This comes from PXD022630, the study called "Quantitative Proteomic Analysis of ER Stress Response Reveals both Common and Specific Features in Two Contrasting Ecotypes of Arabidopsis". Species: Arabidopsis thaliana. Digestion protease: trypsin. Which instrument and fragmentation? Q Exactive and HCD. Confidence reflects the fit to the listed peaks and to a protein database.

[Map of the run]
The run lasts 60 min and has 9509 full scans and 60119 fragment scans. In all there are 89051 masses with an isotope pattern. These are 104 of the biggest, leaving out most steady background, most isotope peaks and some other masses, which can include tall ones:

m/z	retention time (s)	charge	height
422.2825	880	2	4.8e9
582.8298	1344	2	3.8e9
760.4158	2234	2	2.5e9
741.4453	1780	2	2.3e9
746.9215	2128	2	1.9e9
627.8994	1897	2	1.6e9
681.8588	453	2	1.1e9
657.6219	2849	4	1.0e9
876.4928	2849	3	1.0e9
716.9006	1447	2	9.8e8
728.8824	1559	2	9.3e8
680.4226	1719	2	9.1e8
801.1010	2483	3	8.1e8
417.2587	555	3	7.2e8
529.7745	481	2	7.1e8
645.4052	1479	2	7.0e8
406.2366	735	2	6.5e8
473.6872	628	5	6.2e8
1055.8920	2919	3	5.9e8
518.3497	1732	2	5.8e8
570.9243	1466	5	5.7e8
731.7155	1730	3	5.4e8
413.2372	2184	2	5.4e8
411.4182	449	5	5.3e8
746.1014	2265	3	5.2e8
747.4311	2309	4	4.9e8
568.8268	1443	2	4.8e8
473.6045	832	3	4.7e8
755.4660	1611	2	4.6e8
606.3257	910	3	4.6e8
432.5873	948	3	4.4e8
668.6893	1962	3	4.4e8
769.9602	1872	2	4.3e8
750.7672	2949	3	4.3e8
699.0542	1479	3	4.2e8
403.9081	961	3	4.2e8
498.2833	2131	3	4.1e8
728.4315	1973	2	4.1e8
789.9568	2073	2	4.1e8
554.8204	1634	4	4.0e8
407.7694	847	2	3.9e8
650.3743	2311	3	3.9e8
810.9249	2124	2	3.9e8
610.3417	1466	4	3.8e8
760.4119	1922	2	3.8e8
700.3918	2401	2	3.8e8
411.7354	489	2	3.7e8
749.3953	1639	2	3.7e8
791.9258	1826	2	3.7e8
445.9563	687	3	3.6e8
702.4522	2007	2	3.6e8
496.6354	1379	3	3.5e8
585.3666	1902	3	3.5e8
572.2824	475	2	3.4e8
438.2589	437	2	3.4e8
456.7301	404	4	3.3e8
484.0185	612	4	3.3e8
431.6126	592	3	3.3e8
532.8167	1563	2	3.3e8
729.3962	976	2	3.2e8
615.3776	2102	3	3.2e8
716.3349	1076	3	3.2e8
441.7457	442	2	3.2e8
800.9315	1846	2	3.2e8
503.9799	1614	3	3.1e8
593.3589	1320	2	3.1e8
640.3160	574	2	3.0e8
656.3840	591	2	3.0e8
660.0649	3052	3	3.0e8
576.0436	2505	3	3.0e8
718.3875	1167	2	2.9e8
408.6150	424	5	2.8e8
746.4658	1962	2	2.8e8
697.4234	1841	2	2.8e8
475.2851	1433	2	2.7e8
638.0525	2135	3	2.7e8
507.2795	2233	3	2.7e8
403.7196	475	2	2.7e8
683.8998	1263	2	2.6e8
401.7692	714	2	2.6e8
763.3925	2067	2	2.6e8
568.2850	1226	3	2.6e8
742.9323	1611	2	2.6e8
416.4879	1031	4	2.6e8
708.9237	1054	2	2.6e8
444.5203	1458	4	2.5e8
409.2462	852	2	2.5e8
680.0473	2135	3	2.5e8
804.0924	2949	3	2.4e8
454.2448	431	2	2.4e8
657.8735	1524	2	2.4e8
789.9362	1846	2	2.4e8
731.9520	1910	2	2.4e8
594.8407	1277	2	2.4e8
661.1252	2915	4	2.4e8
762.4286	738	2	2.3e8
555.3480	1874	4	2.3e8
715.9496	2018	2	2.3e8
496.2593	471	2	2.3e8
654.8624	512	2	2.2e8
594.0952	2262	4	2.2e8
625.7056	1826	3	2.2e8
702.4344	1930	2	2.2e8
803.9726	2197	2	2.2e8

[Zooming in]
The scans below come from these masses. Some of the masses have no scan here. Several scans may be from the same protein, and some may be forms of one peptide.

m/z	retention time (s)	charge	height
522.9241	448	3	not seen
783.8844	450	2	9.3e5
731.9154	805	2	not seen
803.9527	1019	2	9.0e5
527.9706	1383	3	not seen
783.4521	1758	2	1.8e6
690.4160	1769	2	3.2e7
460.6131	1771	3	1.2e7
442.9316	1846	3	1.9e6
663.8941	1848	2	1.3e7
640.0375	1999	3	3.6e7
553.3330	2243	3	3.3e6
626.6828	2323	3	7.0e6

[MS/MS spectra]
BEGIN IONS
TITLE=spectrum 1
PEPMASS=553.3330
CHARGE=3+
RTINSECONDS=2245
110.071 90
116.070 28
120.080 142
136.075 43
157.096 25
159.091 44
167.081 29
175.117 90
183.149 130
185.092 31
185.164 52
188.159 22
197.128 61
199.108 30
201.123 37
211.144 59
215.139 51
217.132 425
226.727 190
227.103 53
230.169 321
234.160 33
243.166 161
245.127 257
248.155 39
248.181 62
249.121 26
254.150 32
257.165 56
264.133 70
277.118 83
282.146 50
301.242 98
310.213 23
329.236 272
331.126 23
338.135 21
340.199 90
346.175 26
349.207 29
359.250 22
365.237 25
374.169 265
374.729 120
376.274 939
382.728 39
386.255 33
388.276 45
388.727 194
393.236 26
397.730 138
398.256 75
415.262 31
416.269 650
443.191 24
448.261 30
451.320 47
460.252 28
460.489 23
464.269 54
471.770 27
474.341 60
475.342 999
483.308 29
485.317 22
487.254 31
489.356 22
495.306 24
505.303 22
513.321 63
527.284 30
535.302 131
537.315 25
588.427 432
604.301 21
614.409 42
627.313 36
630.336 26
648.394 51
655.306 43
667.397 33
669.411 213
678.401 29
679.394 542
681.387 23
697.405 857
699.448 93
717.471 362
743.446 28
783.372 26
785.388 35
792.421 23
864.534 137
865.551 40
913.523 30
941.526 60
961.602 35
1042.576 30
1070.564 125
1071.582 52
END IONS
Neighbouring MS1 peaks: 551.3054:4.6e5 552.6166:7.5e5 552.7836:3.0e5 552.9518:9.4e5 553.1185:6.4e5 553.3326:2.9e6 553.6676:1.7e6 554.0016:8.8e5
Sequence: [+229.1629]-VSPPSPFEIVK[+229.1629] [very high]
Marked peaks: y2 475.342; y1 376.274; b5 697.405; b2 416.269; b5-18 679.394; y3 588.427; int(PF-28) 217.132; y4 717.471; intact tag 230.169; b1 329.236; int(PFE) 374.169; int(PF) 245.127; a5 669.411; immonium F 120.080; y5 864.534; b8 1070.564; a1 301.242; y4-18 699.448; int(FE) 277.118; b2-18 398.256; int(SPP-18) 264.133; b3 513.321; b7 941.526; b8 13C 1071.582; int(SPP) 282.146; a2 388.276; int(PPSPFE) 655.306; y5 13C 865.551; int(SP) 185.092; int(PFEI) 487.254; a8 1042.576; a7 913.523; int(SP-18) 167.081; int(FE-28) 249.121; int(SP-28) 157.096; b3-18 495.306

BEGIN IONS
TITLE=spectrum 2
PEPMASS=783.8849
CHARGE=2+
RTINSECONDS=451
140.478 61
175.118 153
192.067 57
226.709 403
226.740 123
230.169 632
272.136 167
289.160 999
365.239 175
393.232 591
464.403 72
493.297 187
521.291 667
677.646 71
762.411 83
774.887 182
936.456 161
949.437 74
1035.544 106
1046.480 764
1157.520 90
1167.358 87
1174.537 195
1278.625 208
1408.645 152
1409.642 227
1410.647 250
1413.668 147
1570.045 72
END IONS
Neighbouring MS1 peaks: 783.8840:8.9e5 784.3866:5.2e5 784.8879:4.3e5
Sequence: [+229.1629]-YQPGSSSVQDNR [very high]
Marked peaks: y2 289.160; y10 1046.480; b2 521.291; intact tag 230.169; b1 393.232; b10 1278.625; y11 1174.537; a2 493.297; parent-18^2 774.887; a1 365.239; y2-17 272.136; b7 936.456; y1 175.118; y11-17 1157.520; y9 949.437

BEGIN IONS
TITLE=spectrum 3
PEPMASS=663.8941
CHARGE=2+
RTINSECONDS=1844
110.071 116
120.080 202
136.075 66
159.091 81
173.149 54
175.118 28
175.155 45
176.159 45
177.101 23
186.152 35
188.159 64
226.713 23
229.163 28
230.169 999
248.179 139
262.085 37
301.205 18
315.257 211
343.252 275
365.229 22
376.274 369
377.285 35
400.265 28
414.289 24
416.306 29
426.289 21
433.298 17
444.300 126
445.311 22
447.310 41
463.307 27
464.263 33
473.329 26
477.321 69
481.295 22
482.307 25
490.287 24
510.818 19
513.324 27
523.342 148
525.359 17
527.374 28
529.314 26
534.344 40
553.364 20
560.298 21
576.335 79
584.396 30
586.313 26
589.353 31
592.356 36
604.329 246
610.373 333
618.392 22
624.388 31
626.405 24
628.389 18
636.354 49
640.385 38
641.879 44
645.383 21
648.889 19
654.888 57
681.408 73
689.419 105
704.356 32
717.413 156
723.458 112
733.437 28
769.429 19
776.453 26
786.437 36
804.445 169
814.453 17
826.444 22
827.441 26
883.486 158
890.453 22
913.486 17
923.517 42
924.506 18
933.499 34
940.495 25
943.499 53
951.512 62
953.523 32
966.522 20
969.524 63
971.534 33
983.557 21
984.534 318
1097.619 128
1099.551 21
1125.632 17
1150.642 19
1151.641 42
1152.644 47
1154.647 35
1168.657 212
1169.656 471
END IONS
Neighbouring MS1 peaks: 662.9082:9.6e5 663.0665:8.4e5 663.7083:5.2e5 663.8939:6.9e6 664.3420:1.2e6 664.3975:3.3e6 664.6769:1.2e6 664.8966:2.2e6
Sequence: [+229.1629]-LTC[+57.0215]ISFK[+229.1629] [high] or [+229.1629]-ITC[+57.0215]LSFK[+229.1629] [very low]
Marked peaks, taking the likeliest candidate: intact tag 230.169; y1 376.274; y3 610.373; y6 984.534; b1 343.252; b3 604.329; a1 315.257; immonium F 120.080; b5 804.445; y5 883.486; b4 717.413; y2 523.342; b2 444.300; y4 723.458; a4 689.419; a3 576.335; b6 951.512; parent-18^2 654.888; a6 923.517; int(TC[+57.0215]) 262.085; y3-18 592.356; b5-18 786.437; b6-18 933.499; a2 416.306; a5 776.453; b2 13C 445.311; b2-18 426.289; y6-18 966.522; a6 13C 924.506
Probably co-isolated: [+229.1629]-M[+15.9949]IVDEGSEGFGFTK[+229.1629] (3+, m/z 664.34): y2 477.321; b2 490.287; b3 589.353; y3 624.388; y4 681.408; b6 890.453

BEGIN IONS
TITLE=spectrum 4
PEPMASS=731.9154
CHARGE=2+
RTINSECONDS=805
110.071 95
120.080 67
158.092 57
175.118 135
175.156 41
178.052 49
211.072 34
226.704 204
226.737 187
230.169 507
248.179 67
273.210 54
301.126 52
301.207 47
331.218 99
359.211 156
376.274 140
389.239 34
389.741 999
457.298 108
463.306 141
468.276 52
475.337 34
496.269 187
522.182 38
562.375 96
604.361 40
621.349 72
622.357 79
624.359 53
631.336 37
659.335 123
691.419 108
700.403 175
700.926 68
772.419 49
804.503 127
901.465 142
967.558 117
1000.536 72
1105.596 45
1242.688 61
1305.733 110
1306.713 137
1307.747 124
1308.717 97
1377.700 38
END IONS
Sequence: [+229.1629]-EHYLEVSK[+229.1629] [very high]
Marked peaks: intact tag 230.169; b2 496.269; b1 359.211; b5 901.465; y2 463.306; y1 376.274; y5 804.503; b3 659.335; y6 967.558; y4 691.419; a1 331.218; y3 562.375; immonium H 110.071; b6 1000.536; a2 468.276; b4 772.419; a3 631.336

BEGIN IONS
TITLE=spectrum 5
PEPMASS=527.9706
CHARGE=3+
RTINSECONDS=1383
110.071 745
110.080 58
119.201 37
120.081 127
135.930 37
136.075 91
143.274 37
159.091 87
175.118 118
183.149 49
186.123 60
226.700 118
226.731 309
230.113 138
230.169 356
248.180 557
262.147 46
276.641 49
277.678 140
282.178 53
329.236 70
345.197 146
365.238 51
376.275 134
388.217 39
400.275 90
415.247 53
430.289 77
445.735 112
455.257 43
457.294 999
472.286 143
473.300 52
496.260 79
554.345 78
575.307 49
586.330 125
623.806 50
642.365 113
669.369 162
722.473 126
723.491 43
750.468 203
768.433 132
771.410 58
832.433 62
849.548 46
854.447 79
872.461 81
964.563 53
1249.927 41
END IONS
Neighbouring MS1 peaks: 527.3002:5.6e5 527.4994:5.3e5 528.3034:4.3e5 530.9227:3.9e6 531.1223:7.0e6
Sequence: [+229.1629]-VAGPPVVM[+15.9949]NPISR [very high]
Marked peaks: b3 457.294; intact tag 230.169; b6 750.468; y6-64 669.369; y4 472.286; y7-64 768.433; a6 722.473; y5 586.330; y1 175.118; b2 400.275; b4 554.345; b1 329.236; y7 832.433; y9-64 964.563; y2 262.147; b7 849.548; y4-17 455.257

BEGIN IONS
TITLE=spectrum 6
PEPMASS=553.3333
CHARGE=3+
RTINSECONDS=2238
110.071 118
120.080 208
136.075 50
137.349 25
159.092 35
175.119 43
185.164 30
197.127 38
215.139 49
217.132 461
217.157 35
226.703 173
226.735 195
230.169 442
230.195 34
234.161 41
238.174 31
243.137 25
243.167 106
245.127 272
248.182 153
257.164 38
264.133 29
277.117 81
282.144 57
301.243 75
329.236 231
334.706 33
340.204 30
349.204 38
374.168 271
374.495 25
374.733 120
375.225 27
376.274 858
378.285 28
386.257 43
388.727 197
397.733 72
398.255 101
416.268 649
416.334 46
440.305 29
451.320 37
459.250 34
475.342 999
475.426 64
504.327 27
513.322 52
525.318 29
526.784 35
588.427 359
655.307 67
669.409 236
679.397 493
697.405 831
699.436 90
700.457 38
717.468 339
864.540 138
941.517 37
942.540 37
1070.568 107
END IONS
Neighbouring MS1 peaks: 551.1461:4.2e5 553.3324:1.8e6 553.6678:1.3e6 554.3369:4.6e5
Same precursor as scan 1 and at about the same time. Recurring here: that scan's b5, b7, b8, y1, y2, y3, y4 and y5.
Sequence: [+229.1629]-VSPPSPFEIVK[+229.1629] [very high]
Marked peaks: y2 475.342; y1 376.274; b5 697.405; b2 416.268; b5-18 679.397; int(PF-28) 217.132; intact tag 230.169; y3 588.427; y4 717.468; int(PF) 245.127; int(PFE) 374.168; a5 669.409; b1 329.236; immonium F 120.080; y5 864.540; b8 1070.568; b2-18 398.255; int(FE) 277.117; a1 301.243; int(PPSPFE) 655.307; int(SPP) 282.144; b3 513.322; int(EI-28) 215.139; b7 941.517; y2^2 238.174; int(SPP-18) 264.133; int(EI) 243.137

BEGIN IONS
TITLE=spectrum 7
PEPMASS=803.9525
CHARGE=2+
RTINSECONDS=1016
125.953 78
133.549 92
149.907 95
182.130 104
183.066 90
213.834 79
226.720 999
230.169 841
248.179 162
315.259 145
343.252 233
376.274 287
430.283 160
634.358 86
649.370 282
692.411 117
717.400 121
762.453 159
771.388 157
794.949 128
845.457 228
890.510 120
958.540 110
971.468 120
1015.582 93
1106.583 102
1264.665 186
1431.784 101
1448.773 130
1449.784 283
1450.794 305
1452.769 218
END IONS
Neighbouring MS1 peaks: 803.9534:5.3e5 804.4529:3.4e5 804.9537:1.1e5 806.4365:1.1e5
Sequence: [+229.1629]-LSASEQLGSEK[+229.1629] [very high]
Marked peaks: intact tag 230.169; y1 376.274; y4 649.370; b1 343.252; b6 845.457; y10 1264.665; b2 430.283; y5 762.453; a1 315.259; parent-18^2 794.949; b5 717.400; y6 890.510; b7 958.540; y8 1106.583

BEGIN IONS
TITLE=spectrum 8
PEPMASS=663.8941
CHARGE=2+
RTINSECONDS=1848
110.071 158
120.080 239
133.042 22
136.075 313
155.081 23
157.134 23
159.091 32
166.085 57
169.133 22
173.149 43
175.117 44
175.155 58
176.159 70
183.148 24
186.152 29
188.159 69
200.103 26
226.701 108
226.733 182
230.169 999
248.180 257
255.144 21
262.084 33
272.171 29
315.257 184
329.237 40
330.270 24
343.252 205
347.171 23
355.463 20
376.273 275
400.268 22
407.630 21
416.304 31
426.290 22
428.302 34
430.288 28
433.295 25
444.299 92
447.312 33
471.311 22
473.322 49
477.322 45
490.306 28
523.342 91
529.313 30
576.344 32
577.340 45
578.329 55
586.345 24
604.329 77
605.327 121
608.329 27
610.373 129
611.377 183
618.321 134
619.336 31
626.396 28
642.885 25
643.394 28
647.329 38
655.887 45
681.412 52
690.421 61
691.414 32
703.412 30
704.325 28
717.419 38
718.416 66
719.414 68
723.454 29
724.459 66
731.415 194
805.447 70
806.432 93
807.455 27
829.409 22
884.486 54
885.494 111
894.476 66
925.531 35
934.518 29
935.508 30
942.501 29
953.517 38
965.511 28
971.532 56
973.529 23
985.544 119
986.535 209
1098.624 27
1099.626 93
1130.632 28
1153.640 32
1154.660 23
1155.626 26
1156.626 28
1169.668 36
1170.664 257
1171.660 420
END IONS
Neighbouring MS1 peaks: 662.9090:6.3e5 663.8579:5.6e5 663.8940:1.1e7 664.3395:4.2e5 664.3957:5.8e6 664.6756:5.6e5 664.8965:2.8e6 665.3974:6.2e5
The same precursor as scan 3 and at about the same time. Recurring here: that scan's b1, b2, b3, b4, y1, y2, y3 and y4.
Sequence: [+229.1629]-LTC[+57.0215]ISFK[+229.1629] [high] or [+229.1629]-ITC[+57.0215]LSFK[+229.1629] [very low]
Marked peaks, taking the likeliest candidate: intact tag 230.169; y1 376.273; immonium F 120.080; b1 343.252; a1 315.257; y3 610.373; b2 444.299; y2 523.342; b3 604.329; b4 717.419; a2 416.304; y4 723.454; b2-18 426.290; immonium C(cam) 133.042

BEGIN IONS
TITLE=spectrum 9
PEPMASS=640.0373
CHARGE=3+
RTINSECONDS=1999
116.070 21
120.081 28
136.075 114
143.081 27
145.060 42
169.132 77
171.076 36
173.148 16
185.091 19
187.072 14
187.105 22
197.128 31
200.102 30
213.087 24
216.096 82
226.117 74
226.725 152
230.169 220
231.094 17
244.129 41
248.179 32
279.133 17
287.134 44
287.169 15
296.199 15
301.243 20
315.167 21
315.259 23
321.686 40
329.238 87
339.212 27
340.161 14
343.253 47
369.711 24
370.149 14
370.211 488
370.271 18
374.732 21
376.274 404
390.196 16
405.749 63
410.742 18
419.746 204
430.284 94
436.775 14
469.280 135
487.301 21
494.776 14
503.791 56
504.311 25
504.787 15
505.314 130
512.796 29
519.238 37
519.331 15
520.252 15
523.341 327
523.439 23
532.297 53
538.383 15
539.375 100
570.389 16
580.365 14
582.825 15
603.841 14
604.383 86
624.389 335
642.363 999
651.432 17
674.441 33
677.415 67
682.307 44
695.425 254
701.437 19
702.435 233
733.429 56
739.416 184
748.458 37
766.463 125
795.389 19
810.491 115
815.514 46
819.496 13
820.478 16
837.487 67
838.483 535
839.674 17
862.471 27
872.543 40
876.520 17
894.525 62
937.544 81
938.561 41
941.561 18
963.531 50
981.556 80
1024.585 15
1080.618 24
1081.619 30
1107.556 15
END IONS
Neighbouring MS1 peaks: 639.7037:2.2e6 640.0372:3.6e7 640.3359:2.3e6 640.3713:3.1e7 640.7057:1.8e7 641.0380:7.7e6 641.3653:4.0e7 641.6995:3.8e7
Sequence: [+229.1629]-ISPDPVVSGAAATFK[+229.1629] [very high]
Marked peaks: b4 642.363; b6 838.483; y1 376.274; y3 624.389; y2 523.341; y4 695.425; intact tag 230.169; b5 739.416; y5 766.463; a6 810.491; b2 430.284; int(SGA) 216.096; b7 937.544; y8 981.556; int(PV-28) 169.132; int(VSG-18) 226.117; y4-18 677.415; y7 894.525; y9-17^2 532.297; b1 343.253; int(SGAA) 287.134; int(SG) 145.060; b7 13C 938.561; int(VSG) 244.129; y5-18 748.458; int(PV) 197.128; int(GAA) 200.102; y9 13C 1081.619; immonium F 120.081; y4-18^2 339.212; int(AA) 143.081; int(PD) 213.087; y9 1080.618; a1 315.259; int(VS) 187.105; y5-18^2 374.732; int(VSGA) 315.167; int(SP) 185.091; y6-17^2 410.742; b6-18 820.478; b8 1024.585; int(PVV) 296.199; y6-18 819.496

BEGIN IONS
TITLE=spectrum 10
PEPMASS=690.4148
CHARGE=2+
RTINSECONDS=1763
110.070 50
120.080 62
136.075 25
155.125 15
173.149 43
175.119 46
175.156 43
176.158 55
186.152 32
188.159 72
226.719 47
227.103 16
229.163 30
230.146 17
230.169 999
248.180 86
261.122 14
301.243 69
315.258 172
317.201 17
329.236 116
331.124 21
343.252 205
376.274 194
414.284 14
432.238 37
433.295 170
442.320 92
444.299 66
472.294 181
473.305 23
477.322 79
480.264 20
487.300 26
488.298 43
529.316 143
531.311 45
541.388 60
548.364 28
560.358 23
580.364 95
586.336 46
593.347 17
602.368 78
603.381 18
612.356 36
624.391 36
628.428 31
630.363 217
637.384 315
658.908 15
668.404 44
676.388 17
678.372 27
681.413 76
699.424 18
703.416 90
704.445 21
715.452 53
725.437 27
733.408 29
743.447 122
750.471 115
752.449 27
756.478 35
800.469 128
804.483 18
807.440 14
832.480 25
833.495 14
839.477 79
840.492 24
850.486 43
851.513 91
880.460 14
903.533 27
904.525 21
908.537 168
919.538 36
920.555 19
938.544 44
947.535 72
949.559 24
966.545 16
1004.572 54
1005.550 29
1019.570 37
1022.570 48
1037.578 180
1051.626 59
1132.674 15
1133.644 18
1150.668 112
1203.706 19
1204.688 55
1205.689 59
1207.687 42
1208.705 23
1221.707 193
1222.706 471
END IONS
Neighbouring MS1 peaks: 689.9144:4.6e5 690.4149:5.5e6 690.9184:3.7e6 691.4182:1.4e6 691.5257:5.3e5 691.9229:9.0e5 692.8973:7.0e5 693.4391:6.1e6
Sequence: [+229.1629]-LADFGVATK[+229.1629] [very high]
Marked peaks: intact tag 230.169; b1 343.252; y1 376.274; y8 1037.578; a1 315.258; b3 529.316; y6 851.513; y2 477.322; parent-18^2 681.413; immonium F 120.080; b8 1004.572; y8-18 1019.570; b5 733.408; y3 548.364; b7 903.533; b6 832.480; y5 704.445; b7 13C 904.525; a6 804.483; b4 676.388; y7 966.545; y6-18 833.495; b2 414.284
Probably co-isolated: [+229.1629]-LEGTIGFGK[+229.1629] (2+, m/z 690.42): y2 433.295; b2 472.294; y3 580.364; b4 630.363; y4 637.384; b5 743.447; y5 750.471; b6 800.469; y7 908.537; b7 947.535

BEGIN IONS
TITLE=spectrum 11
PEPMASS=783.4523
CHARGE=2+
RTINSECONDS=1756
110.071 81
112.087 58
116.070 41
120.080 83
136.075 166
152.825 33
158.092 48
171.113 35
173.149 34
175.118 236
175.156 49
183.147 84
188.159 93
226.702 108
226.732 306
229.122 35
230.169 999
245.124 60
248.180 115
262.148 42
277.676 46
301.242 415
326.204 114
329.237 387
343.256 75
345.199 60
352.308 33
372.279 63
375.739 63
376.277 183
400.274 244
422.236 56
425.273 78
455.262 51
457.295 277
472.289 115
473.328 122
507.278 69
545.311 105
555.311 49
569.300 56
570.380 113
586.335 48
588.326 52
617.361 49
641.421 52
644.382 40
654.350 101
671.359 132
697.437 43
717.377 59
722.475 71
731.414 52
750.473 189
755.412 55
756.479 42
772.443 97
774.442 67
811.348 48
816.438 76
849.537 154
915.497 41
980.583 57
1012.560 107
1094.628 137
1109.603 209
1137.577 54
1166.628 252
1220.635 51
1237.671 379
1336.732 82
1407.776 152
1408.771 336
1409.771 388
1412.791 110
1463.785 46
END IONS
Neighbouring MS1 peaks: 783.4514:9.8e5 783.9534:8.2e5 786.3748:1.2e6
Compared with scan 5, this peptide measures about 16.00 Da lighter. The peaks in common include scan 5's b2, b3, b6, b7, y1, y2, y4 and y5. Moved by the same mass: scan 5's y7 to 816.438.
Sequence: [+229.1629]-VAGPPVVMNPISR [very high]
Marked peaks: intact tag 230.169; a1 301.242; b1 329.237; y12 1237.671; b3 457.295; y11 1166.628; b2 400.274; y1 175.118; y10 1109.603; b6 750.473; b7 849.537; b9 1094.628; y4 472.289; y9 1012.560; y7 816.438; a6 722.475; parent-18^2 774.442; a2 372.279; y2-17 245.124; y6 717.377; immonium R-17 112.087; b8 980.583; y5-17 569.300; y4-17 455.262; y12-17 1220.635; y10^2 555.311; y1-17 158.092; y5 586.335; y2 262.148; y8 915.497

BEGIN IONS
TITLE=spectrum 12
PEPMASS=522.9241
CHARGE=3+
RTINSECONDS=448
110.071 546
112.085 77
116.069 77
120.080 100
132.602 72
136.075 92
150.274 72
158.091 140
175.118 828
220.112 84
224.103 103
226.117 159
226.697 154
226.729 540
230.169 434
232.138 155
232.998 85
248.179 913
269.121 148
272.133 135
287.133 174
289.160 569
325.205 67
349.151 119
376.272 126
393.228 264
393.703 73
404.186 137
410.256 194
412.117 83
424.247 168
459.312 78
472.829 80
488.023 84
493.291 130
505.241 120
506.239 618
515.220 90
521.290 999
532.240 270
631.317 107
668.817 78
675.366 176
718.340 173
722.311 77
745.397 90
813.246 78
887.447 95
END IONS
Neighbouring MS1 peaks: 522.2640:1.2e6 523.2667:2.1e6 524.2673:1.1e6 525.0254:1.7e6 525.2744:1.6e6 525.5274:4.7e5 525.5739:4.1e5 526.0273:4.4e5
The same neutral mass as scan 2, in a different charge state and at about the same time. Shared peaks include that scan's b1, b2, y1 and y2.
Sequence: [+229.1629]-YQPGSSSVQDNR [very high]
Marked peaks: b2 521.290; y1 175.118; y2 289.160; intact tag 230.169; y4 532.240; b1 393.228; b4 675.366; y6 718.340; int(QP) 226.117; y1-17 158.091; y3 404.186; y2-17 272.133; a2 493.291; y5 631.317; immonium Y 136.075; y4-17 515.220; immonium R-17 112.085

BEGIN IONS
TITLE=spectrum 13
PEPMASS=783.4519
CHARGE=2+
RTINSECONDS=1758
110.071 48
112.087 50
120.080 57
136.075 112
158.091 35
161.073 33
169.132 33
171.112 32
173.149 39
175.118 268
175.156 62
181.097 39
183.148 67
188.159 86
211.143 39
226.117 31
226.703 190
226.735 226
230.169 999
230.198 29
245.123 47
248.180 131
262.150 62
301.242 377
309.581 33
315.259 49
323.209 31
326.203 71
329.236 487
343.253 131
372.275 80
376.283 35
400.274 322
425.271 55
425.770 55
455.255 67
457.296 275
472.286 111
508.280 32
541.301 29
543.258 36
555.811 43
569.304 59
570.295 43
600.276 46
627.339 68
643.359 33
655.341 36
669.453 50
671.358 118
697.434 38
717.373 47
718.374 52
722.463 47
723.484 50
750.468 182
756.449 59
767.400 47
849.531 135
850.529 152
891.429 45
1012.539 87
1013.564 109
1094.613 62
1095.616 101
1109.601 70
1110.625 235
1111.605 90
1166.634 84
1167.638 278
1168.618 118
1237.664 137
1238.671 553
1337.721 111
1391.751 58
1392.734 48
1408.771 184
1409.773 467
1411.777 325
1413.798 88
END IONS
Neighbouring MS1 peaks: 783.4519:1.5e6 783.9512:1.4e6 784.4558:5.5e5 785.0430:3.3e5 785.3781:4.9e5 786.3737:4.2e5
Same precursor as scan 11 and at about the same time. Shared peaks include scan 11's y1, y2, y4, y6, y9, y10, y11 and y12.
Sequence: [+229.1629]-VAGPPVVMNPISR [very high]
Marked peaks: intact tag 230.169; b1 329.236; a1 301.242; b2 400.274; b3 457.296; y1 175.118; b6 750.468; y12 1237.664; b7 849.531; y4 472.286; y9 1012.539; y11 1166.634; a2 372.275; y10 1109.601; y4-17 455.255; b9 1094.613; y2 262.150; y5-17 569.304; immonium R-17 112.087; y6 717.373; a6 722.463; y2-17 245.123; y1-17 158.091; int(AGP) 226.117

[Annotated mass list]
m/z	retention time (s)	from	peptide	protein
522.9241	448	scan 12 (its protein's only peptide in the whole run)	[+229.1629]-YQPGSSSVQDNR	PUX9 (rests on one peptide)
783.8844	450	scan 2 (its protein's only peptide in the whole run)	[+229.1629]-YQPGSSSVQDNR	PUX9 (rests on one peptide)
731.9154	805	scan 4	[+229.1629]-EHYLEVSK[+229.1629]	F4D11.190
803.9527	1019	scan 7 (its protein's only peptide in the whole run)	[+229.1629]-LSASEQLGSEK[+229.1629]	TOR1 (rests on one peptide)
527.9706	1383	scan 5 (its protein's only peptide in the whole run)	[+229.1629]-VAGPPVVM[+15.9949]NPISR	Uncharacterized protein (A0A5S9XP14) (rests on one peptide)
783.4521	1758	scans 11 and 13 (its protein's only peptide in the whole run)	[+229.1629]-VAGPPVVMNPISR	Uncharacterized protein (A0A5S9XP14) (rests on one peptide)
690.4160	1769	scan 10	[+229.1629]-LADFGVATK[+229.1629]	F4D11.190 (or a close relative)
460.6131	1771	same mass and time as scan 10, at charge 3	[+229.1629]-LADFGVATK[+229.1629]	F4D11.190 (or a close relative)
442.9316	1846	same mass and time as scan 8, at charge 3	[+229.1629]-LTC[+57.0215]ISFK[+229.1629]	MD-2-related lipid-recognition domain-containing protein (A0A654FH82)
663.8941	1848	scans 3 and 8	[+229.1629]-LTC[+57.0215]ISFK[+229.1629]	MD-2-related lipid-recognition domain-containing protein (A0A654FH82)
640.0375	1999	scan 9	[+229.1629]-ISPDPVVSGAAATFK[+229.1629]	MD-2-related lipid-recognition domain-containing protein (A0A654FH82)
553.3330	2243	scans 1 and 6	[+229.1629]-VSPPSPFEIVK[+229.1629]	F4D11.190
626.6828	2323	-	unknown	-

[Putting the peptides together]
- Scans 1, 4, 6 and 10: 3 peptides of Uncharacterized protein AT4g32610 (F4D11.190, O65538). These scans cover residues 178-186, 376-383 and 390-400 of its 557 residues. 1 of the peptides could also come from a close relative.
- Scans 3, 8 and 9: 2 peptides of MD-2-related lipid-recognition domain-containing protein (AN1_LOCUS14714, A0A654FH82). These scans cover residues 44-58 and 134-140 of its 152 residues.